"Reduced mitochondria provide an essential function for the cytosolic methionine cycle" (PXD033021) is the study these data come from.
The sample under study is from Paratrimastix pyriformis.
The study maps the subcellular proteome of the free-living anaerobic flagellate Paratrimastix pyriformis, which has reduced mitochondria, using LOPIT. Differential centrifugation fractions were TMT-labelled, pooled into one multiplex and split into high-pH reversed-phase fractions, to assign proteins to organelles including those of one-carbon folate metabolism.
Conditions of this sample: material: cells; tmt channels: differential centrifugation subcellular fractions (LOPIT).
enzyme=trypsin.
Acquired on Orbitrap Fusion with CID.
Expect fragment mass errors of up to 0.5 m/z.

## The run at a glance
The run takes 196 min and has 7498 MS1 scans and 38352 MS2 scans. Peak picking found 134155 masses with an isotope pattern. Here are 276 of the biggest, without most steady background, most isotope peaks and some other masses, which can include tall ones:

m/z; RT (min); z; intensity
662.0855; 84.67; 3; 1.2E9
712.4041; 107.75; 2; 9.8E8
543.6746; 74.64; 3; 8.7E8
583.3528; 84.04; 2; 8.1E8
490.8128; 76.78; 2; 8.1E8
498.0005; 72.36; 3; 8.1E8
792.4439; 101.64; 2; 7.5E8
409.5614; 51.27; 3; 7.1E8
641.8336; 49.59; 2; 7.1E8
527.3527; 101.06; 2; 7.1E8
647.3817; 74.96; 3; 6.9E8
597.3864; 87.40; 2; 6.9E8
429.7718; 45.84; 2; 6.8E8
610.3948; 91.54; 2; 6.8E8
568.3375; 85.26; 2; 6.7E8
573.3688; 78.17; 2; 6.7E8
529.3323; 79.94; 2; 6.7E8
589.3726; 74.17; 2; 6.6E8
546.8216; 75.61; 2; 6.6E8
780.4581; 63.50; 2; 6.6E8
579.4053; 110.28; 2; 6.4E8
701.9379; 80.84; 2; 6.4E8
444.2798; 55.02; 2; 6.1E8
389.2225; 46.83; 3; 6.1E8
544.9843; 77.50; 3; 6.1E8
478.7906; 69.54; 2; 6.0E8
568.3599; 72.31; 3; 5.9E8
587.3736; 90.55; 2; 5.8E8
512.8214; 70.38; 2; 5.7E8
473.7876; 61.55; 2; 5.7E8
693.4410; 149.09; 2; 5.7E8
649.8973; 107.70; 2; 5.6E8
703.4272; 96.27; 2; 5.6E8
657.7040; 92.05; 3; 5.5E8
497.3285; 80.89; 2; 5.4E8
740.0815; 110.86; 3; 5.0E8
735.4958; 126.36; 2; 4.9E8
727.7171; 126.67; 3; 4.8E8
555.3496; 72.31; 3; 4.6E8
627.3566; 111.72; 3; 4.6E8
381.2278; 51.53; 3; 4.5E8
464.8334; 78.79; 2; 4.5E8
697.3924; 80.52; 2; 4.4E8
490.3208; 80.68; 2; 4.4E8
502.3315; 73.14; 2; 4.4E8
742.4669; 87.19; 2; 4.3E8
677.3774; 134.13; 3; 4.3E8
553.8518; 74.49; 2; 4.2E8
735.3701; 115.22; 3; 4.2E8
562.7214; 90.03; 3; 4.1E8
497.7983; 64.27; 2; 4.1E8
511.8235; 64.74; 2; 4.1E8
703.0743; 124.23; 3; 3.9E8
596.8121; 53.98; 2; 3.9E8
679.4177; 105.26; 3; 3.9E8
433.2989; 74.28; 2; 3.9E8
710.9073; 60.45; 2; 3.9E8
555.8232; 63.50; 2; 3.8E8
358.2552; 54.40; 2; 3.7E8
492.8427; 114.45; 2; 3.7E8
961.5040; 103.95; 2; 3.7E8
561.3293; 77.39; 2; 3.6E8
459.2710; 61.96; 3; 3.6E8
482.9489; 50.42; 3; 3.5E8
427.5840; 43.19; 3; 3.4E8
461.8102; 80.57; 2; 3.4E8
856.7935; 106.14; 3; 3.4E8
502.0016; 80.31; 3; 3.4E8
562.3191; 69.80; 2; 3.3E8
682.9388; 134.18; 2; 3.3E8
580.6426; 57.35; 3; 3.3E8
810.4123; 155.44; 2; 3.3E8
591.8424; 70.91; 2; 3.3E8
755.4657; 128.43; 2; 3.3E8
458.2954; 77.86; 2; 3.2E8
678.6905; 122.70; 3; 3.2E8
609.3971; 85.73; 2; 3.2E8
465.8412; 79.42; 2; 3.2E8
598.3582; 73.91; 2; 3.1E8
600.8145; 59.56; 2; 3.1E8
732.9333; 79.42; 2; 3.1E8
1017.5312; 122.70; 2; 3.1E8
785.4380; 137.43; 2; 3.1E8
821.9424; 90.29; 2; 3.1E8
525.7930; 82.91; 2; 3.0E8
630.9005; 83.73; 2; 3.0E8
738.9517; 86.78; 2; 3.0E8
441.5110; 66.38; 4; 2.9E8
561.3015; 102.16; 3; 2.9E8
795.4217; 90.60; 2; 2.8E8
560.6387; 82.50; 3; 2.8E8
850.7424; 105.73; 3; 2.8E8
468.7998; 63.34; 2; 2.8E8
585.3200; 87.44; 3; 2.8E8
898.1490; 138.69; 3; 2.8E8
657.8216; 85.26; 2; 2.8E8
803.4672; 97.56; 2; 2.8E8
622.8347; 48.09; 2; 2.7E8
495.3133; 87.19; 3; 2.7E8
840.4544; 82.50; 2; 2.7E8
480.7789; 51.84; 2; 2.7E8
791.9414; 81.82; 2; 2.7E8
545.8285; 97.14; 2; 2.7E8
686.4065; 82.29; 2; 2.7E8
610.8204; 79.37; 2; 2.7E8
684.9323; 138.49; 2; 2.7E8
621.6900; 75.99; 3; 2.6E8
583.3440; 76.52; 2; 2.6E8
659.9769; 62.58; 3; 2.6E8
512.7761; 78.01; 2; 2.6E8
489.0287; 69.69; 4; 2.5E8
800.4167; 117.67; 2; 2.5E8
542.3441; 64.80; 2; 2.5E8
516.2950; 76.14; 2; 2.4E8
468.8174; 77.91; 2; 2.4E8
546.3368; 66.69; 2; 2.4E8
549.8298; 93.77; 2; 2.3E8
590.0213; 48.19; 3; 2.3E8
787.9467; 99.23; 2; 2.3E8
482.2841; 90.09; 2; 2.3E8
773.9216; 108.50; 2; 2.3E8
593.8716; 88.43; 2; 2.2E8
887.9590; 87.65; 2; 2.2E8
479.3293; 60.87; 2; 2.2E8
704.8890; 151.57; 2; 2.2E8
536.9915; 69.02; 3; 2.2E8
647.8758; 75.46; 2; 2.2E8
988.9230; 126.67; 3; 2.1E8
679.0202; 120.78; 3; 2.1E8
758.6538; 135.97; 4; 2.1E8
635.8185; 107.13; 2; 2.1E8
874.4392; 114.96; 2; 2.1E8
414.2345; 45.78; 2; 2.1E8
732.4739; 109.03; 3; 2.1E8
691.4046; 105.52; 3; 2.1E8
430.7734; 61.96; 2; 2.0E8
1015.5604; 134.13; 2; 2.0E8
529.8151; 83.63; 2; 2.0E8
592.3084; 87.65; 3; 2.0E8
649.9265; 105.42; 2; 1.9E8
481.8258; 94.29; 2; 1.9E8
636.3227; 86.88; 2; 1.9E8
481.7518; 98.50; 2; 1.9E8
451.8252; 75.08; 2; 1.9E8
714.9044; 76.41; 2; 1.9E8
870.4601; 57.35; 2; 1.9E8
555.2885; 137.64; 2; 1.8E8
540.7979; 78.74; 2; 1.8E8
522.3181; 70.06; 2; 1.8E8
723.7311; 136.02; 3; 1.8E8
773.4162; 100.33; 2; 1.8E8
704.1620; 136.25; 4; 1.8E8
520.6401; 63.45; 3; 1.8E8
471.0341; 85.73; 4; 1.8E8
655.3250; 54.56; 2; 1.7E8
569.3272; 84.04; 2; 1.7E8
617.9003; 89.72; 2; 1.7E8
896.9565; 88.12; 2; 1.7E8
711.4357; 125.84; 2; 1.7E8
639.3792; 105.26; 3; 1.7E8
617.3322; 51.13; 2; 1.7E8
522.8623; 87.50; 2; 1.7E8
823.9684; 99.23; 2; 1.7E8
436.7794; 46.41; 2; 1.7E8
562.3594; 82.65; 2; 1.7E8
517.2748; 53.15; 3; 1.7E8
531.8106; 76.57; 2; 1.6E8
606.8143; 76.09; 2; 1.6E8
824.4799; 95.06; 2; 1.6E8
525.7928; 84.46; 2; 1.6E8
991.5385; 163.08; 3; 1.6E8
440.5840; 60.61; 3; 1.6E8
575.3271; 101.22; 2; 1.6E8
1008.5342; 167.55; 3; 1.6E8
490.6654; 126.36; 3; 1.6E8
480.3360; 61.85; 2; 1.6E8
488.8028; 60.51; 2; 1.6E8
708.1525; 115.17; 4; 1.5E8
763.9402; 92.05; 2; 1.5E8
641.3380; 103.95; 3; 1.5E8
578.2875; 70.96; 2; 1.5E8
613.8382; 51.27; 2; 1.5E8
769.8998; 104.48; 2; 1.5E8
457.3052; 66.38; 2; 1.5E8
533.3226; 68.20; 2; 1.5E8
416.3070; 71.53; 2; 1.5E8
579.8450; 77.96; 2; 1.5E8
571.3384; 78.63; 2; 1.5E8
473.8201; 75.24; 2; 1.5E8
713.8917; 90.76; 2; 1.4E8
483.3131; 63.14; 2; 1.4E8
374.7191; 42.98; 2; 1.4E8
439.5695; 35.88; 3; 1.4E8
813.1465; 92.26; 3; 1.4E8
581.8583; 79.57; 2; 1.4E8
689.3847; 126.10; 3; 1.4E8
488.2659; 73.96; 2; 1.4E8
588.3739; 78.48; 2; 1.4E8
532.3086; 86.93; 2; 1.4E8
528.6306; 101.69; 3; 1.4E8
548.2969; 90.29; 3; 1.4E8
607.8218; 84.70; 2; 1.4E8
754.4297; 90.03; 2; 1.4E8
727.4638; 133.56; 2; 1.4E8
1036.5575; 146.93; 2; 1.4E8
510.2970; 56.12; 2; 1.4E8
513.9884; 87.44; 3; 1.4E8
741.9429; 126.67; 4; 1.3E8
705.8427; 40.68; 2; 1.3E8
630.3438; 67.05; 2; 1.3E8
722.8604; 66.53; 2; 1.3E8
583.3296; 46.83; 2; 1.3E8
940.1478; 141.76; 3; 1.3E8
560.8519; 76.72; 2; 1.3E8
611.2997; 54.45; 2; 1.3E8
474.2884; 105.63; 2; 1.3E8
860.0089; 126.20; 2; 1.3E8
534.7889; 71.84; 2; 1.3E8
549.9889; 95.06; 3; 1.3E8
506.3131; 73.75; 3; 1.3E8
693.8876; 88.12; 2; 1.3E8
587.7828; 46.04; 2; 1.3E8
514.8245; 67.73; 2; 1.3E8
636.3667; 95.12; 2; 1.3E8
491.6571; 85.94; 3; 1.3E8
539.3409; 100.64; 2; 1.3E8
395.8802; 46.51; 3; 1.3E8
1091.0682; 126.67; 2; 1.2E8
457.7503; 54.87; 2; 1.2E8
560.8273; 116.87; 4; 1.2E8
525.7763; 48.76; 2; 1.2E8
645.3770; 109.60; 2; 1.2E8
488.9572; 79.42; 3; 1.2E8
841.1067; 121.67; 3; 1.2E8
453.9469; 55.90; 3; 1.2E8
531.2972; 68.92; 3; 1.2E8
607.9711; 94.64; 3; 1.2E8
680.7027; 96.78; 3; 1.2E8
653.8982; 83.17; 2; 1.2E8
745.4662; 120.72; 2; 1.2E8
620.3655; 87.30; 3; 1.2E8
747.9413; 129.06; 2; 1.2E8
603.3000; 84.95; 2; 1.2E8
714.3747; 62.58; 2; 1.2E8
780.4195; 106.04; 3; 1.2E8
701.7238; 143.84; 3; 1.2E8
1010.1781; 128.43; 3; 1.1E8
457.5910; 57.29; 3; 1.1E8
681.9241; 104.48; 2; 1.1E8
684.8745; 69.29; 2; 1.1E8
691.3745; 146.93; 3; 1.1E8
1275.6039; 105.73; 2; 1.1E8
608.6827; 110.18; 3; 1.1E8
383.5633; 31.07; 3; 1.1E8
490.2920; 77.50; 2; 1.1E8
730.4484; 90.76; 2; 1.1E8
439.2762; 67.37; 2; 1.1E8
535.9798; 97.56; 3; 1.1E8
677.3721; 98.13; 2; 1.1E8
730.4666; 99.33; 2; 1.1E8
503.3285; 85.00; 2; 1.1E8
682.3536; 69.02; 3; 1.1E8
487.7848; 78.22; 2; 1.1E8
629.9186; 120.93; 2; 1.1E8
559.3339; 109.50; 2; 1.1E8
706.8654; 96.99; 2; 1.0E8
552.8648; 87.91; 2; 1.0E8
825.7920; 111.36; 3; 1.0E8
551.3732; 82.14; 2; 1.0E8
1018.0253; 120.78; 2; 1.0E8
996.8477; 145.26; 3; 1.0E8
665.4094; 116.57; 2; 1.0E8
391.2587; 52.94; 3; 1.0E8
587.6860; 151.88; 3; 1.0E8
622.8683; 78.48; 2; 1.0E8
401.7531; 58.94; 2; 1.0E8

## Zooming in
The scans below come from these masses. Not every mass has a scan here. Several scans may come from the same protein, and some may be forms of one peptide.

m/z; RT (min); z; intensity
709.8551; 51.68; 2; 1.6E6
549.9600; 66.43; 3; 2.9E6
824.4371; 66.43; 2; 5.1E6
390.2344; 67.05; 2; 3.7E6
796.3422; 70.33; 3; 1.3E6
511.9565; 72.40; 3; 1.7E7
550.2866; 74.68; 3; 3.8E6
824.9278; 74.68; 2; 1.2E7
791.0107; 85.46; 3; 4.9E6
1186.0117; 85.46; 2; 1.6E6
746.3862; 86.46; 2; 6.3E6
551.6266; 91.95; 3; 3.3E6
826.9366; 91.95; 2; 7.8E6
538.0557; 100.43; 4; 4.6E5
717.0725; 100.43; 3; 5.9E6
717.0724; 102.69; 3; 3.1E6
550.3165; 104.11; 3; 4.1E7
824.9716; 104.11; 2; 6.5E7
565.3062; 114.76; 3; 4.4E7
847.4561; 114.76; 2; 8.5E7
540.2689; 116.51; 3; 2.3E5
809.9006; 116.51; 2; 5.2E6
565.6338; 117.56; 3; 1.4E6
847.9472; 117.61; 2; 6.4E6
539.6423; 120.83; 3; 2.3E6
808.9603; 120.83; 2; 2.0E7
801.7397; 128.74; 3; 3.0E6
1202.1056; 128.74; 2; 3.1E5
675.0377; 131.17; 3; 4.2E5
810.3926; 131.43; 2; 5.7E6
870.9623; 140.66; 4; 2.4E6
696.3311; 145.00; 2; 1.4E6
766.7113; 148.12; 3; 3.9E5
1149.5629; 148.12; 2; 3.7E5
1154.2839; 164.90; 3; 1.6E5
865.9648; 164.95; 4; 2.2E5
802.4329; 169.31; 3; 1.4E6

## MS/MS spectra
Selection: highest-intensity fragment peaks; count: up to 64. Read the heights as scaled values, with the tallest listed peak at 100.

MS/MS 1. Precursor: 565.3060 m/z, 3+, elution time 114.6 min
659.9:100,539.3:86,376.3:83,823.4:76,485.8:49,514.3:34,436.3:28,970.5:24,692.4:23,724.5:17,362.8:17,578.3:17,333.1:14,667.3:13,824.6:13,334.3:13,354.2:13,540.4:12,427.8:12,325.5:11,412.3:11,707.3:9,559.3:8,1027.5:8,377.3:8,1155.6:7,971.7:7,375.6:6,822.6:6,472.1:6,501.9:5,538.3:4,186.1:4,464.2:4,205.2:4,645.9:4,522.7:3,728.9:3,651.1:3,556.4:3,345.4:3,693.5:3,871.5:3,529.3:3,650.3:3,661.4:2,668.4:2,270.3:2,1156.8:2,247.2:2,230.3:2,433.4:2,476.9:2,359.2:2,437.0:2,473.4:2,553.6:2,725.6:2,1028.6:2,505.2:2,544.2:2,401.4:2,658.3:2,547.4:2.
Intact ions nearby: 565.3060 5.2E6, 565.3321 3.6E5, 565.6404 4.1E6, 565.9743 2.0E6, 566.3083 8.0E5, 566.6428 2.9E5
Assignment: (tmt)-EIGYMFGQYK(tmt)
Certainty: 0.99
Source protein: Glutamate dehydrogenase (PAPYR_6291, A0ABQ8UHX7)
Labelled peaks:
659.9 → b9++
539.3 → y2
376.3 → y1
823.4 → b5
485.8 → b6++
514.3 → b7++
436.3 → y5++
970.5 → b6
692.4 → b4
724.5 → y4
362.8 → y4++
578.3 → b8++
667.3 → y3
540.4 → y2 iso1
412.3 → b5++
707.3 → y4-NH3
559.3 → parent-H2O+++
1027.5 → b7
377.3 → y1 iso1
1155.6 → b8
501.9 → y6++
693.5 → b4 iso1
871.5 → y5
529.3 → b3
270.3 → y2++
1156.8 → b8 iso1
476.9 → b6-H2O++
359.2 → b1
725.6 → y4 iso1
1028.6 → b7 iso1

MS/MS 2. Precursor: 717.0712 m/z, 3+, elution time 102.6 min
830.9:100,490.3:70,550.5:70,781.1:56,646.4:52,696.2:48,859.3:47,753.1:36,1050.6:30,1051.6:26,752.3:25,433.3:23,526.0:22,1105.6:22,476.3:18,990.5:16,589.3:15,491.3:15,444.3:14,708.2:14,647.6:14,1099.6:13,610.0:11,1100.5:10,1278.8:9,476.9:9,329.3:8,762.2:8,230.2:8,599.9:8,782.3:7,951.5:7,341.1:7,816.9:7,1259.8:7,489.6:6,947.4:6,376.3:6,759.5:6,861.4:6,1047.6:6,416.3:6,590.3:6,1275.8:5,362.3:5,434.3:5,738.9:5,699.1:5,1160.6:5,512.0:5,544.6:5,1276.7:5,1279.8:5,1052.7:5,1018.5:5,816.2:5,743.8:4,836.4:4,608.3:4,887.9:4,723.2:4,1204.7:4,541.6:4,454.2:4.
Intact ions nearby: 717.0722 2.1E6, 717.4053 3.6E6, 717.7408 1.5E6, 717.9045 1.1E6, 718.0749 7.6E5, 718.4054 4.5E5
Assignment: (tmt)-HIGAN(deam)IDVPAGDIGVGGK(tmt)
Certainty: 0.98
Source protein: Glutamate dehydrogenase (PAPYR_6291, A0ABQ8UHX7)
Labelled peaks:
830.9 → b15++
490.3 → y3
550.5 → y10++
781.1 → b14++
646.4 → y5
696.2 → b12++
859.3 → b16++
1050.6 → b8
1051.6 → b8 iso1
752.3 → b13++
433.3 → y2
526.0 → b8++
476.3 → b7++
589.3 → y4
491.3 → y3 iso1
647.6 → y5 iso1
1099.6 → y10
610.0 → b10++
1100.5 → y10 iso1
599.9 → y11++
951.5 → b7
376.3 → y1
759.5 → y6
416.3 → y2-NH3
1275.8 → b11
362.3 → b5++
434.3 → y2 iso1
1276.7 → b11 iso1
836.4 → b6
608.3 → b4

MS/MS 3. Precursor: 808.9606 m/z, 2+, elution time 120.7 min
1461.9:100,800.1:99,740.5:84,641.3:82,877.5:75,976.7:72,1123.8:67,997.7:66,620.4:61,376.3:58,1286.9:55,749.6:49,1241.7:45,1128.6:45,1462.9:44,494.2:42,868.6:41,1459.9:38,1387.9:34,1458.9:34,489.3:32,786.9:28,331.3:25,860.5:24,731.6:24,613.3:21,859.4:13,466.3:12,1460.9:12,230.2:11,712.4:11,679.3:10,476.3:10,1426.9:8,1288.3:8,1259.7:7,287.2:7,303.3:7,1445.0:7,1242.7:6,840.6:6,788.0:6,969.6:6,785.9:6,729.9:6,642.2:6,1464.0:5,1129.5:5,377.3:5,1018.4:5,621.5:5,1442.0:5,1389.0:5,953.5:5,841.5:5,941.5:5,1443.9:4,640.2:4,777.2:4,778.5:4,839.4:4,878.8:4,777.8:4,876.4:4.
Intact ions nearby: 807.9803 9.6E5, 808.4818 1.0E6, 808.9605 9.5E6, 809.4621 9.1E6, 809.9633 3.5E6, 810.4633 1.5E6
Assignment: (tmt)-TYFVQEMLK(tmt)
Certainty: 0.99
Source protein: Glutamate dehydrogenase (PAPYR_6291, A0ABQ8UHX7)
Labelled peaks:
800.1 → parent-H2O++
740.5 → b4
641.3 → b3
877.5 → y5
976.7 → y6
1123.8 → y7
997.7 → b6
620.4 → y3
376.3 → y1
1286.9 → y8
749.6 → y4
1241.7 → b8
1128.6 → b7
494.2 → b2
868.6 → b5
489.3 → y2
331.3 → b1
860.5 → y5-NH3
731.6 → y4-H2O
613.3 → a3
859.4 → y5-H2O
466.3 → a2
712.4 → a4
476.3 → b2-H2O
303.3 → a1
1242.7 → b8 iso1
840.6 → a5
969.6 → a6
642.2 → b3 iso1
1129.5 → b7 iso1
377.3 → y1 iso1
621.5 → y3 iso1

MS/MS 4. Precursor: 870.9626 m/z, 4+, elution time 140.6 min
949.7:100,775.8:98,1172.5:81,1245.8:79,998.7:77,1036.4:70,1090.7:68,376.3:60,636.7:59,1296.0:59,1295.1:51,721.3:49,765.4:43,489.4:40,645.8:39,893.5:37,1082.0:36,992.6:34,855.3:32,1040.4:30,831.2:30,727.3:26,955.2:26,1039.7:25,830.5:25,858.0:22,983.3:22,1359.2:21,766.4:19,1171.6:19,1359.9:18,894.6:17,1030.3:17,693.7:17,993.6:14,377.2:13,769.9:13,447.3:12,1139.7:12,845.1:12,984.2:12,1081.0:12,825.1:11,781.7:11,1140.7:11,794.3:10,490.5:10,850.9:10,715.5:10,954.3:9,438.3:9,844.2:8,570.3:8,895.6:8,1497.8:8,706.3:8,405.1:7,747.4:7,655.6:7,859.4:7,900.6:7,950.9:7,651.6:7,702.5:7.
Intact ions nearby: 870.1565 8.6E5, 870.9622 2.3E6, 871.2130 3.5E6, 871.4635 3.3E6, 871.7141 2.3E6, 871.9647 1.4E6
Assignment: (tmt)-GQTW(kyn)GGSLIRPEATGYGLTYFVQEM(ox)LK(tmt)
Certainty: 0.75
Source protein: Glutamate dehydrogenase (PAPYR_6291, A0ABQ8UHX7), if the peptide is right
Labelled peaks:
376.3 → y1
1295.1 → b22++
765.4 → y4
489.4 → y2
645.8 → b10++
893.5 → y5
992.6 → y6
1039.7 → b18++
1359.2 → b23++
766.4 → y4 iso1
1171.6 → b20++
894.6 → y5 iso1
993.6 → y6 iso1
377.2 → y1 iso1
447.3 → y5++
1139.7 → y7
1081.0 → b19-H2O++
1140.7 → y7 iso1
794.3 → b13++
490.5 → y2 iso1
570.3 → y7++
1497.8 → b12-H2O
706.3 → b4
747.4 → y4-H2O
702.5 → y9++

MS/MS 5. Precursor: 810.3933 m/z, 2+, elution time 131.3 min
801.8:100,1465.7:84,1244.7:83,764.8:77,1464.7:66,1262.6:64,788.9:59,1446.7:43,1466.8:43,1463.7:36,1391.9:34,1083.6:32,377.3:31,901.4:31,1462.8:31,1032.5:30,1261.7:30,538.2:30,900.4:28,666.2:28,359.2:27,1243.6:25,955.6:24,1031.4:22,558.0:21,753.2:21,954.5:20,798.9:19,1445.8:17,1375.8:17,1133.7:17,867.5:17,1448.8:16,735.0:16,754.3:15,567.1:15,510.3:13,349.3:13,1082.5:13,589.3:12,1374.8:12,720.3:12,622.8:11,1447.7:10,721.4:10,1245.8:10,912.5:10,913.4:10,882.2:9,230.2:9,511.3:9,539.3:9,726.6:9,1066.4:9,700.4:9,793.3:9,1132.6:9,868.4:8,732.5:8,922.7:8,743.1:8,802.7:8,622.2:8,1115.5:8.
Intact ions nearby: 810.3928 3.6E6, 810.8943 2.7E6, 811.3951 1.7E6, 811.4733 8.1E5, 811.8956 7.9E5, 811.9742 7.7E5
Assignment: (tmt)-FC(cam)Q(deam)SFMTELAR
Certainty: 0.99
Source protein: Glutamate dehydrogenase (PAPYR_6291, A0ABQ8UHX7)
Labelled peaks:
801.8 → parent-H2O++
1083.6 → y9
377.3 → b1
1261.7 → b8
900.4 → b5
359.2 → y3
1243.6 → y10
1031.4 → b6
954.5 → y8
1445.8 → b10
867.5 → y7
349.3 → a1
589.3 → y5
1374.8 → b9
720.3 → y6
1132.6 → b7
868.4 → y7 iso1
622.2 → y10++
1115.5 → b7-NH3

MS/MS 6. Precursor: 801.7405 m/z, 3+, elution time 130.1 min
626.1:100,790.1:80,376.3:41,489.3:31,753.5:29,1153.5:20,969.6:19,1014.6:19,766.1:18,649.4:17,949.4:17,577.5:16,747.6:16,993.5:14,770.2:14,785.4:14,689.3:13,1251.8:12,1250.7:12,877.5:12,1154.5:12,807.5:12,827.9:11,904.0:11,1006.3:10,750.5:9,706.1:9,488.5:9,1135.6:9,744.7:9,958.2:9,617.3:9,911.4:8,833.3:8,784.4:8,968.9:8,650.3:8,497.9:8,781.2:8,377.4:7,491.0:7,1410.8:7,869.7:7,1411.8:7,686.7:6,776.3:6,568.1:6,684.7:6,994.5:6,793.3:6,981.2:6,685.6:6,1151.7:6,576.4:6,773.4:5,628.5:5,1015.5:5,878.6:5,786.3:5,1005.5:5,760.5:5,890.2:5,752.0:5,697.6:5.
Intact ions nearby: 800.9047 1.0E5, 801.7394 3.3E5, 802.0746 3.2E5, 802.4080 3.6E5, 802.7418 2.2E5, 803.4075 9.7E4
Assignment: (tmt)-TVC(cam)VSGFGNVC(cam)WGTC(cam)LK(tmt)
Certainty: 0.99
Source protein: Glutamate dehydrogenase (PAPYR_6291, A0ABQ8UHX7)
Labelled peaks:
626.1 → b10++
790.1 → b12-H2O++
376.3 → y1
489.3 → y2
1153.5 → y7
1014.6 → b16++
649.4 → y3
577.5 → y7++
993.5 → y6
689.3 → b4
1250.7 → b10
1154.5 → y7 iso1
807.5 → y5
750.5 → y4
706.1 → b11++
1135.6 → y7-H2O
958.2 → b15++
833.3 → b6
650.3 → y3 iso1
377.4 → y1 iso1
776.3 → b5
994.5 → y6 iso1
576.4 → b9++
1005.5 → b16-H2O++

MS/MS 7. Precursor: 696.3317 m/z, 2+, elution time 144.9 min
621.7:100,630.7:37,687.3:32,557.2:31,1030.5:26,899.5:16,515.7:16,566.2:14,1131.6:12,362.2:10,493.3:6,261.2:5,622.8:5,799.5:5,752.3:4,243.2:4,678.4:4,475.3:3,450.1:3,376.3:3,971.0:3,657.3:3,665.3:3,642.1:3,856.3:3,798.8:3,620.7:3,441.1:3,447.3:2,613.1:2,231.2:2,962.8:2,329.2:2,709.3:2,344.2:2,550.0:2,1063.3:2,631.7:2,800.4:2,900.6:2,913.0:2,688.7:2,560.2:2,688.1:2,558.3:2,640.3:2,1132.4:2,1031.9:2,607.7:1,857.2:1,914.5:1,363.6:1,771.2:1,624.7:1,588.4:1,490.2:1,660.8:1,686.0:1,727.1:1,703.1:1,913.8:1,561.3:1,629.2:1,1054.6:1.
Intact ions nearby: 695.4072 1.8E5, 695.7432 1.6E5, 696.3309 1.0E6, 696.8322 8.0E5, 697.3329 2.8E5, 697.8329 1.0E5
Assignment: (tmt)-FC(cam)QSFMTEL
Certainty: 0.99
Source protein: Glutamate dehydrogenase (PAPYR_6291, A0ABQ8UHX7)
Labelled peaks:
687.3 → parent-H2O++
1030.5 → b6
899.5 → b5
1131.6 → b7
362.2 → y3
493.3 → y4
261.2 → y2
752.3 → b4
243.2 → y2-H2O
475.3 → y4-H2O
665.3 → b3
709.3 → y6-H2O
344.2 → y3-H2O
900.6 → b5 iso1
1132.4 → b7 iso1

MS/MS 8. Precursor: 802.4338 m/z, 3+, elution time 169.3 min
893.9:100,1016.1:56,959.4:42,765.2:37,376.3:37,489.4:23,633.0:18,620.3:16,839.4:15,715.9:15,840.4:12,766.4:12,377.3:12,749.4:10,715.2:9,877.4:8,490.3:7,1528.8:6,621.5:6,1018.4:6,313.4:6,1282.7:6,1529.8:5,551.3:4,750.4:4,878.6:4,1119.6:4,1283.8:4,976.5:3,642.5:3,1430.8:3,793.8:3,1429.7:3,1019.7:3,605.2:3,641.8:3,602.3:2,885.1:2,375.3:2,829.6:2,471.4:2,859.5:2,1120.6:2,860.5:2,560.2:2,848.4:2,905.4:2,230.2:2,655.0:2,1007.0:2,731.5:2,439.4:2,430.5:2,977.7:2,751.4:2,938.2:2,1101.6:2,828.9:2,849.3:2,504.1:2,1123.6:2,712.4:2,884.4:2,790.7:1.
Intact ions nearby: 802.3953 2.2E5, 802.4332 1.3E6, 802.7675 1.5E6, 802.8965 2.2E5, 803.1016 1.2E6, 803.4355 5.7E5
Relative to scan 3, the neutral mass is about 788.37 Da heavier. Shared peaks include scan 3's y1, y2, y3, y4, y5, y6 and y7. Shifted by that mass: that scan's b1 to 1119.6 (b9 here), b2 to 1282.7 (b10 here), b3 to 1429.7 (b11 here), b4 to 1528.8 (b12 here).
Assignment: (tmt)-PEATGYGLTYFVQEMLK(tmt)
Certainty: 0.99
Source protein: Glutamate dehydrogenase (PAPYR_6291, A0ABQ8UHX7)
Labelled peaks:
893.9 → b14++
959.4 → b15++
765.2 → b12++
376.3 → y1
489.4 → y2
633.0 → b10-H2O++
620.3 → y3
377.3 → y1 iso1
749.4 → y4
715.2 → b11++
877.4 → y5
490.3 → y2 iso1
1528.8 → b12
621.5 → y3 iso1
1018.4 → b8
1282.7 → b10
1529.8 → b12 iso1
551.3 → b9-H2O++
750.4 → y4 iso1
878.6 → y5 iso1
1119.6 → b9
1283.8 → b10 iso1
976.5 → y6
1429.7 → b11
641.8 → b10++
602.3 → y3-H2O
375.3 → y4++
471.4 → y2-H2O
859.5 → y5-H2O
1120.6 → b9 iso1
560.2 → b9++
848.4 → b6
1123.6 → y7

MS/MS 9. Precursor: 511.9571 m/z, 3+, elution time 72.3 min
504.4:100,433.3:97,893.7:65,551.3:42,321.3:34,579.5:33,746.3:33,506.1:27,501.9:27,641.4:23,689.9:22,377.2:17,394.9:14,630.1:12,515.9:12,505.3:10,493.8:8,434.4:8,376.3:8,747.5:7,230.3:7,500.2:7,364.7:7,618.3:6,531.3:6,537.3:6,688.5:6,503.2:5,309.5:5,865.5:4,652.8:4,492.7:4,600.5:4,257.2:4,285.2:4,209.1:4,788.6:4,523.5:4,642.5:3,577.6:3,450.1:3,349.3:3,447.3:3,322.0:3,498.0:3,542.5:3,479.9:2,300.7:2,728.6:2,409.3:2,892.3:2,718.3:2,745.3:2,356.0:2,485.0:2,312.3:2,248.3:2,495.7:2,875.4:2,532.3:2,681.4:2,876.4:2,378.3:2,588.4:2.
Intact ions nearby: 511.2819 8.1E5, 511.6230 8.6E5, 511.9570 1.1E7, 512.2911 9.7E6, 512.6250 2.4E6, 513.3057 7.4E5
Assignment: (tmt)-FPGSQFHAGK(tmt)
Certainty: 0.99
Source protein: Glutamate dehydrogenase (PAPYR_6291, A0ABQ8UHX7)
Labelled peaks:
504.4 → y3
433.3 → y2
551.3 → b8++
321.3 → y4++
579.5 → y9++
746.3 → b5
506.1 → parent-H2O+++
641.4 → y4
377.2 → b1
394.9 → y5++
515.9 → b7++
505.3 → y3 iso1
434.4 → y2 iso1
376.3 → y1
747.5 → b5 iso1
618.3 → b4
531.3 → b3
503.2 → a3
788.6 → y5
642.5 → y4 iso1
349.3 → a1
447.3 → b6++
532.3 → b3 iso1
378.3 → b1 iso1

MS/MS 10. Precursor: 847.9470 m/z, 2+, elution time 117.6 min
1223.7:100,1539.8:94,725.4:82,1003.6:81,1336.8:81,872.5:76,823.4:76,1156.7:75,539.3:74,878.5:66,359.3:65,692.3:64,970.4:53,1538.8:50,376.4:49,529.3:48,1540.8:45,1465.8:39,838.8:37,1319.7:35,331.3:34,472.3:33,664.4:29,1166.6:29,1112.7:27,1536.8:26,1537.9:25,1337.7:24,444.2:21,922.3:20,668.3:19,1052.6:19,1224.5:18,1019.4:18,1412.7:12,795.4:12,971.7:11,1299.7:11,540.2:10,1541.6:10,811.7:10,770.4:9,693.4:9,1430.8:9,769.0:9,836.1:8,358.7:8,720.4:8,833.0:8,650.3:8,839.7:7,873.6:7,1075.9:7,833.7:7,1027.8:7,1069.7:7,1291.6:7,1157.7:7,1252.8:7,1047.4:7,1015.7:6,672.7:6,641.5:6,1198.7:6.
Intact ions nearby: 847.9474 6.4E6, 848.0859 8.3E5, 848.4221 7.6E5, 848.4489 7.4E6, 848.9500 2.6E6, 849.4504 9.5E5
Compared with scan 1, this peptide measures about 0.98 Da heavier. Shared peaks include scan 1's b1, b3, b4, b5, b6, b7, y1 and y2.
Assignment: (tmt)-EIGYMFGQ(deam)YK(tmt)
Certainty: 0.99
Source protein: Glutamate dehydrogenase (PAPYR_6291, A0ABQ8UHX7)
Labelled peaks:
1223.7 → y8
725.4 → y4
1003.6 → y6
1336.8 → y9
872.5 → y5
823.4 → b5
1156.7 → b8
539.3 → y2
359.3 → b1
692.3 → b4
970.4 → b6
376.4 → y1
529.3 → b3
838.8 → parent-H2O++
1319.7 → b9
331.3 → a1
472.3 → b2
664.4 → a4
1166.6 → y7
1337.7 → y9 iso1
444.2 → a2
668.3 → y3
795.4 → a5
540.2 → y2 iso1
693.4 → b4 iso1
650.3 → y3-H2O
873.6 → y5 iso1
1027.8 → b7
1291.6 → a9
1157.7 → b8 iso1

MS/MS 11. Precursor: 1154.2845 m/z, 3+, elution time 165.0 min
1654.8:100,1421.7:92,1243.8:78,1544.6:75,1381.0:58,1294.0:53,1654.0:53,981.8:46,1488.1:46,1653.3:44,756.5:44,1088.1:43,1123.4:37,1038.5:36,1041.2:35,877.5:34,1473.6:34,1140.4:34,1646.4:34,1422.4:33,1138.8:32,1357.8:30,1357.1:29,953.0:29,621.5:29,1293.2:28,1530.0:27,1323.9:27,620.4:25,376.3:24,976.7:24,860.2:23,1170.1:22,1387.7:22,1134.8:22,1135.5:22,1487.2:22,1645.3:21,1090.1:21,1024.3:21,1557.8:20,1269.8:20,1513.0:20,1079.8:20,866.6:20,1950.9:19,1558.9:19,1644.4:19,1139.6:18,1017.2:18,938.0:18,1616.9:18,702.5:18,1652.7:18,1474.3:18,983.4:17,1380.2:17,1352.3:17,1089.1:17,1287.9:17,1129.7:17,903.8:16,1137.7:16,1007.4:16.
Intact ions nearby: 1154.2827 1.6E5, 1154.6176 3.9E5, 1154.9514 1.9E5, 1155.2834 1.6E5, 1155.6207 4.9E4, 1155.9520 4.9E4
Compared with scan 8, the neutral mass is about 1055.55 Da heavier. Shared peaks include that scan's y1, y3, y5 and y7. Shifted by that mass, divided by the ion's charge: that scan's b9++ to 1088.1 (b19++ here), b12++ to 1293.2 (b22++ here), b15++ to 1487.2 (b25++ here).
Assignment: (tmt)-GQTWGGSLIRPEATGYGLTYFVQEMLK(tmt)
Certainty: 0.99
Source protein: Glutamate dehydrogenase (PAPYR_6291, A0ABQ8UHX7)
Labelled peaks:
756.5 → b12++
1088.1 → b19++
1123.4 → y7
877.5 → y5
1473.6 → y24++
1357.1 → b23++
1293.2 → b22++
620.4 → y3
376.3 → y1
976.7 → y6 or y24-H2O+++
1387.7 → y9
1487.2 → b25++
1557.8 → y11
1269.8 → y8-NH3
1558.9 → y11 iso1
702.5 → b4
1380.2 → y23++
1129.7 → b9

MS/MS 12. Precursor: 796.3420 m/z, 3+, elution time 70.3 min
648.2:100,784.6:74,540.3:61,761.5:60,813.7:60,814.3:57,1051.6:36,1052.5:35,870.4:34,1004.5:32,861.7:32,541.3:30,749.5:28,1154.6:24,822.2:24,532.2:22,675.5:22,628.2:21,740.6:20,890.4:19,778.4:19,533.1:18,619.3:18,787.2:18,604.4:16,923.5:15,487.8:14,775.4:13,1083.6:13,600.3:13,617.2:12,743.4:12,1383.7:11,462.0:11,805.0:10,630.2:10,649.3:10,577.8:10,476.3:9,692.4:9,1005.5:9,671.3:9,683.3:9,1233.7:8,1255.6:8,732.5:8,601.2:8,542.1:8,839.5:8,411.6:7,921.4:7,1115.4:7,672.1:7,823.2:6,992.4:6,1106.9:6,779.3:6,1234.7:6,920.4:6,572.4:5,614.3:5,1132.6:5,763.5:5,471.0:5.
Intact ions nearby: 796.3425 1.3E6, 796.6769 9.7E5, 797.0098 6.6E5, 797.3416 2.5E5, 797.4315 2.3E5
Assignment: (tmt)-C(cam)DVAM(ox)TC(cam)ATQNELN(deam)GDDAR
Certainty: 0.98
Source protein: Glutamate dehydrogenase (PAPYR_6291, A0ABQ8UHX7)
Labelled peaks:
648.2 → y6
761.5 → y7
813.7 → b12++
870.4 → b13++
1004.5 → y9
861.7 → b13-H2O++
749.5 → b11++
1154.6 → b8
675.5 → b4
740.6 → b11-H2O++
890.4 → y8
619.3 → b9-H2O++
604.4 → b3
923.5 → b6
1083.6 → b7
617.2 → y11++
743.4 → y7-H2O
1383.7 → b10
805.0 → b12-H2O++
649.3 → y6 iso1
476.3 → y4
692.4 → b10++
1005.5 → y9 iso1
683.3 → b10-H2O++
1233.7 → y11
1255.6 → b9
1234.7 → y11 iso1
1132.6 → y10

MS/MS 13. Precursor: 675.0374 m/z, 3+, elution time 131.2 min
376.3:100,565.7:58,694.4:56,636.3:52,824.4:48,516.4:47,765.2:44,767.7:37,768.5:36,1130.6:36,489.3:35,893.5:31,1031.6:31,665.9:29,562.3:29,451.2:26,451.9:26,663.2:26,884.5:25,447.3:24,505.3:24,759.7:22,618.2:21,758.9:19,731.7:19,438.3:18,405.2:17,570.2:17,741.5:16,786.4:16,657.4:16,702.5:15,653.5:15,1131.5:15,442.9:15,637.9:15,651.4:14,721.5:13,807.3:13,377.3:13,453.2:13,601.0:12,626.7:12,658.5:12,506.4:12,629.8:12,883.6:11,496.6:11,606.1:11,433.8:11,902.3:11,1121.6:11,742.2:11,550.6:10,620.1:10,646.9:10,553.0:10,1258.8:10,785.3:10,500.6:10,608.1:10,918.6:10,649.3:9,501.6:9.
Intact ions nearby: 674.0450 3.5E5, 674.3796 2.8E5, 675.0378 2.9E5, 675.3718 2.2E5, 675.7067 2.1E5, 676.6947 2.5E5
Assignment: (tmt)-GYGLTYFVQEM(ox)LK(tmt)
Certainty: 0.99
Source protein: Glutamate dehydrogenase (PAPYR_6291, A0ABQ8UHX7)
Labelled peaks:
376.3 → y1
565.7 → b8++
694.4 → b10++
636.3 → y3
824.4 → b12++
516.4 → b7++
765.2 → y4
767.7 → b11++
1130.6 → b8
489.3 → y2
893.5 → y5
1031.6 → b7
884.5 → b6
447.3 → y5++
758.9 → y10++ or b11-H2O++
702.5 → y9++
1131.5 → b8 iso1
442.9 → b6++
721.5 → b5
377.3 → y1 iso1
629.8 → b9++
433.8 → b6-H2O++

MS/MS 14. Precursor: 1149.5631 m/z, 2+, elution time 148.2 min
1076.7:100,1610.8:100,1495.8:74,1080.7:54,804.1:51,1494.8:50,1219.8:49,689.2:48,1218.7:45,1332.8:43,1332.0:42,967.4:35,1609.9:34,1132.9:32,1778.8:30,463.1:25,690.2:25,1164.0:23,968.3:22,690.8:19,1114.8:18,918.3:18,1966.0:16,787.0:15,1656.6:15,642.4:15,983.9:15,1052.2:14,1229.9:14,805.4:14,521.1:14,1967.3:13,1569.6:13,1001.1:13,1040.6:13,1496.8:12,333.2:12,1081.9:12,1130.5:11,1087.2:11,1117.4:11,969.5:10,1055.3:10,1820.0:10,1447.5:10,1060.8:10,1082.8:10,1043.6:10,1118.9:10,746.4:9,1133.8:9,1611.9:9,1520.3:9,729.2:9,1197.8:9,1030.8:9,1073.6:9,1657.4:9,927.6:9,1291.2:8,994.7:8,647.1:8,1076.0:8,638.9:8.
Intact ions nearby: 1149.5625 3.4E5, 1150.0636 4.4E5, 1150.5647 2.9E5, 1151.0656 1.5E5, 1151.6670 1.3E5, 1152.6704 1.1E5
Assignment: (tmt)-VVTISGPDGYIYDPAGMNAE
Certainty: 0.90
Source protein: Glutamate dehydrogenase (PAPYR_6291, A0ABQ8UHX7)
Labelled peaks:
1080.7 → y10
804.1 → y8
1494.8 → b12
689.2 → y7
1218.7 → b10
1332.8 → b11 iso1
1332.0 → b11
967.4 → y9
1609.9 → b13
690.2 → y7 iso1
968.3 → y9 iso1
1966.0 → b17
1656.6 → y16
642.4 → b4
521.1 → y5
1569.6 → y15
333.2 → y3
1055.3 → b9
1657.4 → y16 iso1

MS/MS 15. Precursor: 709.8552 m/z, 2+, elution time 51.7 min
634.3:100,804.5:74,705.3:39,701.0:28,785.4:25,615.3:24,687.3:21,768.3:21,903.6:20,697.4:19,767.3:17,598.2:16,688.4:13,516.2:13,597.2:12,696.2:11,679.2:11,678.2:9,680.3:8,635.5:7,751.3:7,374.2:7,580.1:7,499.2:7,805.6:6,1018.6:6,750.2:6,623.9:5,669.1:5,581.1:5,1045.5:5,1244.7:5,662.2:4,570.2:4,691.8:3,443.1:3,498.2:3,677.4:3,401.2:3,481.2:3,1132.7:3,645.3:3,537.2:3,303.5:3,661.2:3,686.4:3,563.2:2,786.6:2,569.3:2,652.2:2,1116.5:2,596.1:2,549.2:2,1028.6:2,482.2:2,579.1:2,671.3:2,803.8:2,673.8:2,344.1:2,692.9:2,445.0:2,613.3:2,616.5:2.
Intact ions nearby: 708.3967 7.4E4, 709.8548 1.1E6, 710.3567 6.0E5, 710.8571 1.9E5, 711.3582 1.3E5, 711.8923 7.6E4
Assignment: ATNNDVVAPYAQR
Certainty: 0.99
Source protein: Glutamate dehydrogenase (PAPYR_6291, A0ABQ8UHX7)
Labelled peaks:
634.3 → y5
804.5 → y7
705.3 → y6
701.0 → parent-H2O++
785.4 → b8
615.3 → b6
687.3 → y6-H2O
768.3 → b8-NH3
903.6 → y8
697.4 → b7-NH3
767.3 → b8-H2O
598.2 → b6-NH3
516.2 → b5
597.2 → b6-H2O
696.2 → b7-H2O
635.5 → y5 iso1
374.2 → y3
499.2 → b5-NH3
805.6 → y7 iso1
1018.6 → y9
623.9 → y11++
1045.5 → b10
1244.7 → b12
498.2 → b5-H2O
401.2 → b4
1132.7 → y10
537.2 → y4
686.4 → a7
1116.5 → b11
1028.6 → b10-NH3

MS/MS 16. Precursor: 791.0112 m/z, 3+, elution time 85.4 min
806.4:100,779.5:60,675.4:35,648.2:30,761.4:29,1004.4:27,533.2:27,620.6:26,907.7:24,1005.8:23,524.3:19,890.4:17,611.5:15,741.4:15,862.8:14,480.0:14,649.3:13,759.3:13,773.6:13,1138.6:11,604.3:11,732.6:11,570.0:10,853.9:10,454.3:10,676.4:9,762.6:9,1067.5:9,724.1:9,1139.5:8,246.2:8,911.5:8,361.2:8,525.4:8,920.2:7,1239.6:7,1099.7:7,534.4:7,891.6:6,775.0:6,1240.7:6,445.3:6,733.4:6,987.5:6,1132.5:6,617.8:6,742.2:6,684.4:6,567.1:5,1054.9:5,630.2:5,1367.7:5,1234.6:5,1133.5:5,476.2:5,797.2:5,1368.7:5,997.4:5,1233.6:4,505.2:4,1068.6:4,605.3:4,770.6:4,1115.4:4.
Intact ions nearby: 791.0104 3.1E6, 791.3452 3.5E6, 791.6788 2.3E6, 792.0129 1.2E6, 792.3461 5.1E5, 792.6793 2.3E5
Compared with scan 12, this peptide measures about 15.99 Da lighter. Recurring here: that scan's b3, y4, y6, y7, y8, y9, y10 and y11. Moved by the same mass, divided by the ion's charge: that scan's b7 to 1067.5, b8 to 1138.6, b9 to 1239.6, b10 to 1367.7, b10++ to 684.4.
Assignment: (tmt)-C(cam)DVAMTC(cam)ATQNELN(deam)GDDAR
Certainty: 0.99
Source protein: Glutamate dehydrogenase (PAPYR_6291, A0ABQ8UHX7)
Labelled peaks:
806.4 → b5
675.4 → b4 or b10-H2O++
648.2 → y6
761.4 → y7
1004.4 → y9
533.2 → y5
620.6 → b9++
1005.8 → b16++
890.4 → y8
611.5 → b9-H2O++
741.4 → b11++
862.8 → b13++
649.3 → y6 iso1
1138.6 → b8
604.3 → b3
732.6 → b11-H2O++ or y13++
570.0 → b8++
454.3 → b6++
762.6 → y7 iso1
1067.5 → b7
724.1 → y13-H2O++
1139.5 → b8 iso1
246.2 → y2
361.2 → y3
1239.6 → b9
534.4 → y5 iso1
1240.7 → b9 iso1
1132.5 → y10
684.4 → b10++
630.2 → y6-H2O
1367.7 → b10
1133.5 → y10 iso1
476.2 → y4
1368.7 → b10 iso1
1233.6 → y11
505.2 → b2
1068.6 → b7 iso1
605.3 → b3 iso1
1115.4 → y10-NH3

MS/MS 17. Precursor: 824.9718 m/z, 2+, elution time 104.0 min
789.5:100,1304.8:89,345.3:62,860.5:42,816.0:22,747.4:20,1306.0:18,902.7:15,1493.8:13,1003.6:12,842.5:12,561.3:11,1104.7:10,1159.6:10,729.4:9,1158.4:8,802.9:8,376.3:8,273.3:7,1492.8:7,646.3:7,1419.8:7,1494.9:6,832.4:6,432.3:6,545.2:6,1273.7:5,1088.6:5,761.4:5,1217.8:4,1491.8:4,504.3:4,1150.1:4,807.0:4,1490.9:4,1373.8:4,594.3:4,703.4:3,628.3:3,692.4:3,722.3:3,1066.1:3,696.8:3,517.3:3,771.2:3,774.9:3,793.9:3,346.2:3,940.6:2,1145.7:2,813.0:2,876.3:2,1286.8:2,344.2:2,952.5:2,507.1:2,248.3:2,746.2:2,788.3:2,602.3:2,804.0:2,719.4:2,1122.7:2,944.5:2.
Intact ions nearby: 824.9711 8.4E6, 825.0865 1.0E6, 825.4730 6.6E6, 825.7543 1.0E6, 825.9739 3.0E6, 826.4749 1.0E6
Assignment: (tmt)-N(deam)SLTTLPMGGAK(tmt)
Certainty: 0.98
Source protein: Glutamate dehydrogenase (PAPYR_6291, A0ABQ8UHX7)
Labelled peaks:
789.5 → y6
1304.8 → y11
345.3 → b1
860.5 → b6
816.0 → parent-H2O++
747.4 → b5
902.7 → y7
1003.6 → y8
842.5 → b6-H2O
561.3 → y4
1104.7 → y9
729.4 → b5-H2O
376.3 → y1
646.3 → b4
432.3 → b2
545.2 → b3
1273.7 → b11
1088.6 → b8
1217.8 → y10
504.3 → y3
692.4 → y5
517.3 → a3
940.6 → b7-NH3
1145.7 → b9
1286.8 → y11-H2O

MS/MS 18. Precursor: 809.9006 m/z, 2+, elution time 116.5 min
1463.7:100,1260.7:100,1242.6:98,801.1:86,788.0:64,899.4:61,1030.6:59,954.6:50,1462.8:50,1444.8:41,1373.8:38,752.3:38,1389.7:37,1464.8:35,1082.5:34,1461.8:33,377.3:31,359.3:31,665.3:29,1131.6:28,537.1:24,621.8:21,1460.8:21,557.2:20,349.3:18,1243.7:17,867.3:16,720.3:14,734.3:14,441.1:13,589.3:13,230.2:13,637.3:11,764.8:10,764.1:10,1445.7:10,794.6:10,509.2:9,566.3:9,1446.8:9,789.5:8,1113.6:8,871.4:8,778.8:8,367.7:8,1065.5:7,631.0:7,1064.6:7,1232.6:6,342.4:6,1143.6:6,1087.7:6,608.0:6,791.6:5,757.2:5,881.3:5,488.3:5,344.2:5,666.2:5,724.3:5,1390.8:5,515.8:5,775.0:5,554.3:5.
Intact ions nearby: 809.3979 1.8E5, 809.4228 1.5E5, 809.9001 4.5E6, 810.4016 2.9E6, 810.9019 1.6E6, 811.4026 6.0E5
Against scan 5, the neutral mass is about 0.99 Da lighter. Shared peaks include scan 5's b1, y3, y5, y6, y7, y8 and y10++.
Assignment: (tmt)-FC(cam)QSFMTELAR
Certainty: 0.99
Source protein: Glutamate dehydrogenase (PAPYR_6291, A0ABQ8UHX7)
Labelled peaks:
1260.7 → b8
1242.6 → y10
801.1 → parent-H2O++
899.4 → b5
1030.6 → b6
954.6 → y8
1444.8 → b10
1373.8 → b9
752.3 → b4
1082.5 → y9
377.3 → b1
359.3 → y3
665.3 → b3
1131.6 → b7
537.1 → b2
621.8 → y10++
349.3 → a1
1243.7 → y10 iso1
867.3 → y7
720.3 → y6
589.3 → y5
637.3 → a3
1445.7 → b10 iso1
1113.6 → b7-H2O
1065.5 → y9-NH3
1064.6 → y9-H2O
1232.6 → a8
342.4 → y3-NH3
488.3 → y4
666.2 → b3 iso1
724.3 → a4

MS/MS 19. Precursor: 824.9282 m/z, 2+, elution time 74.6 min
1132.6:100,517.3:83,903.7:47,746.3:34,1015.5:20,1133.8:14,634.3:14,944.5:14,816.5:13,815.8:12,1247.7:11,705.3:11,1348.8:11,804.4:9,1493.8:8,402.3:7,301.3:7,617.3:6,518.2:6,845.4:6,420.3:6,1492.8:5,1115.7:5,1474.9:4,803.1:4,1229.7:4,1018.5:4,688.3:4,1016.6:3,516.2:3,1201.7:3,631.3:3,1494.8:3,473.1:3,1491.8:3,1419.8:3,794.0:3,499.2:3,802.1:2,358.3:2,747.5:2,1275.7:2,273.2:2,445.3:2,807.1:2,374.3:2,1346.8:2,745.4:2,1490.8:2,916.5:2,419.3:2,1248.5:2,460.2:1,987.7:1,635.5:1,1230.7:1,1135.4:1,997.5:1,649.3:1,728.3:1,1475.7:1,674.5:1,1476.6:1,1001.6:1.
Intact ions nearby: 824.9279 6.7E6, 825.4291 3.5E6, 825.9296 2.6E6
Compared with scan 15, the neutral mass is about 230.15 Da heavier. Recurring here: that scan's y5, y6, y7, y8, y9 and y10. Moved by the same mass: scan 15's b4 to 631.3, b5 to 746.3, b6 to 845.4, b8 to 1015.5, b10 to 1275.7.
Assignment: (tmt)-ATN(deam)NDVVAPYAQR
Certainty: 0.90
Next best: (tmt)-ATNN(deam)DVVAPYAQR (confidence 0.10)
The site of the modification is ambiguous.
Source protein: Glutamate dehydrogenase (PAPYR_6291, A0ABQ8UHX7)
Labelled peaks (top candidate):
1132.6 → y10
517.3 → b3
903.7 → y8
746.3 → b5
1015.5 → b8
1133.8 → y10 iso1
634.3 → y5
944.5 → b7
815.8 → parent-H2O++
1247.7 → y11
705.3 → y6
1348.8 → y12
804.4 → y7
402.3 → b2
301.3 → b1
617.3 → y5-NH3
518.2 → b3 iso1
845.4 → b6
1115.7 → y10-NH3
1474.9 → b12
1229.7 → y11-H2O
1018.5 → y9
688.3 → y6-NH3
1016.6 → b8 iso1
631.3 → b4
499.2 → b3-H2O
747.5 → b5 iso1
1275.7 → b10
273.2 → a1
1346.8 → b11
1248.5 → y11 iso1
635.5 → y5 iso1
1475.7 → b12 iso1

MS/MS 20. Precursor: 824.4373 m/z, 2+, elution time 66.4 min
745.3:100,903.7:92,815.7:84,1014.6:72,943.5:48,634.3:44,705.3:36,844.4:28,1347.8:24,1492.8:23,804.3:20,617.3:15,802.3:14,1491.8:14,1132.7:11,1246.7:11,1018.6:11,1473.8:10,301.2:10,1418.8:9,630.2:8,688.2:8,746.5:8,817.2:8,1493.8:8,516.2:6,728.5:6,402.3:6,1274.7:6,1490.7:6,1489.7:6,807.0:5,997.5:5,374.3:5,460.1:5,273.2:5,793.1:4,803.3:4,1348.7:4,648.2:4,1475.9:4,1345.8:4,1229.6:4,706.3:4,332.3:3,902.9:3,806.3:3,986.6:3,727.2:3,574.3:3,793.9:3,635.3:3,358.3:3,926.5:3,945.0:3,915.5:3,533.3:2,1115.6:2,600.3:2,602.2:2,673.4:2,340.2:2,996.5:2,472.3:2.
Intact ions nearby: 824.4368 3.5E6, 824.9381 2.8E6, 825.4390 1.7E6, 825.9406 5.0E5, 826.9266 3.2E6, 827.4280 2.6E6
Against scan 15, this peptide measures about 229.16 Da heavier. Shared peaks include that scan's y5, y6, y7, y8, y9 and y10. Shifted by that mass: scan 15's b4 to 630.2, b5 to 745.3, b6 to 844.4, b8 to 1014.6, b10 to 1274.7.
Assignment: (tmt)-ATNNDVVAPYAQR
Certainty: 0.99
Source protein: Glutamate dehydrogenase (PAPYR_6291, A0ABQ8UHX7)
Labelled peaks:
745.3 → b5
903.7 → y8
815.7 → parent-H2O++
1014.6 → b8
943.5 → b7
634.3 → y5
705.3 → y6
844.4 → b6
1347.8 → y12
804.3 → y7
617.3 → y5-NH3
1132.7 → y10
1246.7 → y11
1018.6 → y9
1473.8 → b12
301.2 → b1
630.2 → b4
746.5 → b5 iso1
516.2 → b3
728.5 → b5-NH3
402.3 → b2
1274.7 → b10
997.5 → b8-NH3
273.2 → a1
1348.7 → y12 iso1
1345.8 → b11
1229.6 → y11-NH3
706.3 → y6 iso1
986.6 → a8
635.3 → y5 iso1
926.5 → b7-NH3
915.5 → a7
1115.6 → y10-NH3
996.5 → b8-H2O

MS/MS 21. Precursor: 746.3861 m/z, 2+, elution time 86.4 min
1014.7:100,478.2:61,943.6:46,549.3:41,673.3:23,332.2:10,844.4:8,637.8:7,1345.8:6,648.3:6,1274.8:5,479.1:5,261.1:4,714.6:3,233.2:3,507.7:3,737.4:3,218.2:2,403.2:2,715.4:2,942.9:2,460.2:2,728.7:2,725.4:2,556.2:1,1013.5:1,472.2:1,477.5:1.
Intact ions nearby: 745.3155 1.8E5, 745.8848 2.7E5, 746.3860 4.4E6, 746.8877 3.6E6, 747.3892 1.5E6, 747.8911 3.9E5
Relative to scan 20, the neutral mass is about 156.10 Da lighter. Recurring here: scan 20's b6, b7, b8, b10 and b11. Moved by the same mass: scan 20's y5 to 478.2 (y4 here), y6 to 549.3 (y5 here), y7 to 648.3 (y6 here).
Assignment: (tmt)-ATNNDVVAPYAQ
Certainty: 0.90
Source protein: Glutamate dehydrogenase (PAPYR_6291, A0ABQ8UHX7)
Labelled peaks:
1014.7 → b8
478.2 → y4
943.6 → b7
549.3 → y5
844.4 → b6
1345.8 → b11
648.3 → y6
1274.8 → b10
479.1 → y4 iso1
737.4 → parent-H2O++
218.2 → y2
460.2 → y4-H2O

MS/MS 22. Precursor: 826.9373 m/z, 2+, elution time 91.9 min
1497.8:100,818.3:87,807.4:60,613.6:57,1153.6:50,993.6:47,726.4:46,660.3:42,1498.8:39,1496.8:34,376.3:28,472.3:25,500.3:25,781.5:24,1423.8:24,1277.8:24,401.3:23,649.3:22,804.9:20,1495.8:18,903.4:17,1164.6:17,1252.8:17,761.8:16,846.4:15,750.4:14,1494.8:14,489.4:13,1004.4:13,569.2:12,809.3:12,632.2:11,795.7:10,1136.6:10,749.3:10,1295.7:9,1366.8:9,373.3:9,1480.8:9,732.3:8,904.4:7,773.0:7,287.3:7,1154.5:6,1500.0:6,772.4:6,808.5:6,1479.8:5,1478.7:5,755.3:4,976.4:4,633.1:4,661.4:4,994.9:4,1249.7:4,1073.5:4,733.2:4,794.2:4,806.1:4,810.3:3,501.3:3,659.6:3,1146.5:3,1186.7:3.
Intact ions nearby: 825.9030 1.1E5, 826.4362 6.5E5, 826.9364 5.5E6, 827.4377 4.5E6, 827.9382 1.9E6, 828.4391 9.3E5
Compared with scan 6, the neutral mass is about 750.34 Da lighter. Shared peaks include scan 6's y1, y2, y3, y4, y5, y6 and y7. Shifted by that mass: that scan's b10 to 500.3 (b3 here).
Assignment: (tmt)-GNVC(cam)WGTC(cam)LK(tmt)
Certainty: 0.99
Source protein: Glutamate dehydrogenase (PAPYR_6291, A0ABQ8UHX7)
Labelled peaks:
818.3 → parent-H2O++
807.4 → y5
1153.6 → y7
993.6 → y6
660.3 → b4
376.3 → y1
472.3 → a3 or y2-NH3
500.3 → b3
1277.8 → b9
401.3 → b2
649.3 → y3
903.4 → b6
1164.6 → b8
1252.8 → y8
846.4 → b5
750.4 → y4
489.4 → y2
1004.4 → b7
632.2 → a4 or y3-NH3
1136.6 → y7-NH3 or a8
1366.8 → y9
373.3 → a2
904.4 → b6 iso1
287.3 → b1
1154.5 → y7 iso1
808.5 → y5 iso1
661.4 → b4 iso1
1249.7 → a9
501.3 → b3 iso1
1146.5 → b8-H2O

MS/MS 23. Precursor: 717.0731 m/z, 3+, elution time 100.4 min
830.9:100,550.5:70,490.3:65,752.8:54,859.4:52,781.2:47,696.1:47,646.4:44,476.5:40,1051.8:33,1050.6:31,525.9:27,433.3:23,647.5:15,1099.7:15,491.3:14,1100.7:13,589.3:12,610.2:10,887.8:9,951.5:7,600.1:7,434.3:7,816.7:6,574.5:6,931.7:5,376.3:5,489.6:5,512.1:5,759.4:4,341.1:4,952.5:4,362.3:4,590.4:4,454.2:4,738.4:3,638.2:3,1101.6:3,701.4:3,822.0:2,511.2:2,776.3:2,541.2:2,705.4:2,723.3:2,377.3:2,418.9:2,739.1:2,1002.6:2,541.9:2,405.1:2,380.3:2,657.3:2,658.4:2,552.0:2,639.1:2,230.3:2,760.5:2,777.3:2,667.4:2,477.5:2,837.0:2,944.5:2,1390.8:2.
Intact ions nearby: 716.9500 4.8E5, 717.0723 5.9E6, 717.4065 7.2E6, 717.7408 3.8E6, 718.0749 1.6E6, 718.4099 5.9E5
The same precursor as scan 2, but 2 min earlier. The peaks in common include scan 2's y2, y3, y4, y5, y6, y10, y10++ and y11++.
Assignment: (tmt)-HIGAN(deam)IDVPAGDIGVGGK(tmt)
Certainty: 0.95
Source protein: Glutamate dehydrogenase (PAPYR_6291, A0ABQ8UHX7)
Labelled peaks:
830.9 → b15++
550.5 → y10++
490.3 → y3
752.8 → b13++
859.4 → b16++
781.2 → b14++
696.1 → b12++
646.4 → y5
476.5 → b7++
1050.6 → b8
525.9 → b8++
433.3 → y2
647.5 → y5 iso1
1099.7 → y10
491.3 → y3 iso1
1100.7 → y10 iso1
589.3 → y4
610.2 → b10++
887.8 → b17++
951.5 → b7
600.1 → y11++
434.3 → y2 iso1
574.5 → b9++
376.3 → y1
759.4 → y6
952.5 → b7 iso1
362.3 → b5++
723.3 → b5
418.9 → b6++
1002.6 → y9
760.5 → y6 iso1
1390.8 → b12

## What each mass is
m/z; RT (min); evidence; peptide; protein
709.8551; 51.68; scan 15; ATNNDVVAPYAQR; Glutamate dehydrogenase (A0ABQ8UHX7)
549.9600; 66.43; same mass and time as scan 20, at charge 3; (tmt)-ATNNDVVAPYAQR; Glutamate dehydrogenase (A0ABQ8UHX7)
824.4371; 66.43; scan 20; (tmt)-ATNNDVVAPYAQR; Glutamate dehydrogenase (A0ABQ8UHX7)
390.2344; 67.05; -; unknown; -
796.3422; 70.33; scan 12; (tmt)-C(cam)DVAM(ox)TC(cam)ATQNELN(deam)GDDAR; Glutamate dehydrogenase (A0ABQ8UHX7)
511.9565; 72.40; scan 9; (tmt)-FPGSQFHAGK(tmt); Glutamate dehydrogenase (A0ABQ8UHX7)
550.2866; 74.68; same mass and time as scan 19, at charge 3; (tmt)-ATN(deam)NDVVAPYAQR (site uncertain); Glutamate dehydrogenase (A0ABQ8UHX7)
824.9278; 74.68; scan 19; (tmt)-ATN(deam)NDVVAPYAQR (site uncertain); Glutamate dehydrogenase (A0ABQ8UHX7)
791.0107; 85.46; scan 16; (tmt)-C(cam)DVAMTC(cam)ATQNELN(deam)GDDAR; Glutamate dehydrogenase (A0ABQ8UHX7)
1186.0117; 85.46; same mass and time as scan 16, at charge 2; (tmt)-C(cam)DVAMTC(cam)ATQNELN(deam)GDDAR; Glutamate dehydrogenase (A0ABQ8UHX7)
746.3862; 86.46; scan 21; (tmt)-ATNNDVVAPYAQ; Glutamate dehydrogenase (A0ABQ8UHX7)
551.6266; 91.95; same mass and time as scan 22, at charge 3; (tmt)-GNVC(cam)WGTC(cam)LK(tmt); Glutamate dehydrogenase (A0ABQ8UHX7)
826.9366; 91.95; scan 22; (tmt)-GNVC(cam)WGTC(cam)LK(tmt); Glutamate dehydrogenase (A0ABQ8UHX7)
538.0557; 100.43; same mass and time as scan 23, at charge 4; (tmt)-HIGAN(deam)IDVPAGDIGVGGK(tmt); Glutamate dehydrogenase (A0ABQ8UHX7)
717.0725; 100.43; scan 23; (tmt)-HIGAN(deam)IDVPAGDIGVGGK(tmt); Glutamate dehydrogenase (A0ABQ8UHX7)
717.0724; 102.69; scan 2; (tmt)-HIGAN(deam)IDVPAGDIGVGGK(tmt); Glutamate dehydrogenase (A0ABQ8UHX7)
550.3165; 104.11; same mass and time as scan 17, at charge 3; (tmt)-N(deam)SLTTLPMGGAK(tmt); Glutamate dehydrogenase (A0ABQ8UHX7)
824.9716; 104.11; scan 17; (tmt)-N(deam)SLTTLPMGGAK(tmt); Glutamate dehydrogenase (A0ABQ8UHX7)
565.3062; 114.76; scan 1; (tmt)-EIGYMFGQYK(tmt); Glutamate dehydrogenase (A0ABQ8UHX7)
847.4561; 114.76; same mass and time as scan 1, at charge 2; (tmt)-EIGYMFGQYK(tmt); Glutamate dehydrogenase (A0ABQ8UHX7)
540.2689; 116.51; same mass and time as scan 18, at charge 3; (tmt)-FC(cam)QSFMTELAR; Glutamate dehydrogenase (A0ABQ8UHX7)
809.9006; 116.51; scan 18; (tmt)-FC(cam)QSFMTELAR; Glutamate dehydrogenase (A0ABQ8UHX7)
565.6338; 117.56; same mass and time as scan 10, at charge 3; (tmt)-EIGYMFGQ(deam)YK(tmt); Glutamate dehydrogenase (A0ABQ8UHX7)
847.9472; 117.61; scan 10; (tmt)-EIGYMFGQ(deam)YK(tmt); Glutamate dehydrogenase (A0ABQ8UHX7)
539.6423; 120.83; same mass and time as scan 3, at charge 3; (tmt)-TYFVQEMLK(tmt); Glutamate dehydrogenase (A0ABQ8UHX7)
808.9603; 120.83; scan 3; (tmt)-TYFVQEMLK(tmt); Glutamate dehydrogenase (A0ABQ8UHX7)
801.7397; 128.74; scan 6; (tmt)-TVC(cam)VSGFGNVC(cam)WGTC(cam)LK(tmt); Glutamate dehydrogenase (A0ABQ8UHX7)
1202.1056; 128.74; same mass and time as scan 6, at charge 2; (tmt)-TVC(cam)VSGFGNVC(cam)WGTC(cam)LK(tmt); Glutamate dehydrogenase (A0ABQ8UHX7)
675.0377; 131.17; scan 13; (tmt)-GYGLTYFVQEM(ox)LK(tmt); Glutamate dehydrogenase (A0ABQ8UHX7)
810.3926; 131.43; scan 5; (tmt)-FC(cam)Q(deam)SFMTELAR; Glutamate dehydrogenase (A0ABQ8UHX7)
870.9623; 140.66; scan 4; (tmt)-GQTW(kyn)GGSLIRPEATGYGLTYFVQEM(ox)LK(tmt) (uncertain); Glutamate dehydrogenase (A0ABQ8UHX7), if the peptide is right
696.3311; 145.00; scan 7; (tmt)-FC(cam)QSFMTEL; Glutamate dehydrogenase (A0ABQ8UHX7)
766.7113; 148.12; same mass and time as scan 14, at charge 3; (tmt)-VVTISGPDGYIYDPAGMNAE; Glutamate dehydrogenase (A0ABQ8UHX7)
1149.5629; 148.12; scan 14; (tmt)-VVTISGPDGYIYDPAGMNAE; Glutamate dehydrogenase (A0ABQ8UHX7)
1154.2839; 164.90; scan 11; (tmt)-GQTWGGSLIRPEATGYGLTYFVQEMLK(tmt); Glutamate dehydrogenase (A0ABQ8UHX7)
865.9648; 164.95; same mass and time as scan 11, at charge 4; (tmt)-GQTWGGSLIRPEATGYGLTYFVQEMLK(tmt); Glutamate dehydrogenase (A0ABQ8UHX7)
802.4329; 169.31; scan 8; (tmt)-PEATGYGLTYFVQEMLK(tmt); Glutamate dehydrogenase (A0ABQ8UHX7)

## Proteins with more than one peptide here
- Scans 1, 2, 3, 5, 6, 7, 8, 9, 10, 11, 12, 13, 14, 15, 16, 17, 18, 19, 20, 21, 22 and 23: 16 peptides of Glutamate dehydrogenase (PAPYR_6291, A0ABQ8UHX7). These scans cover residues 115-126, 144-182, 196-222, 232-248, 256-275, 285-307 and 314-332 of its 447 residues. Scan 4 may belong here too.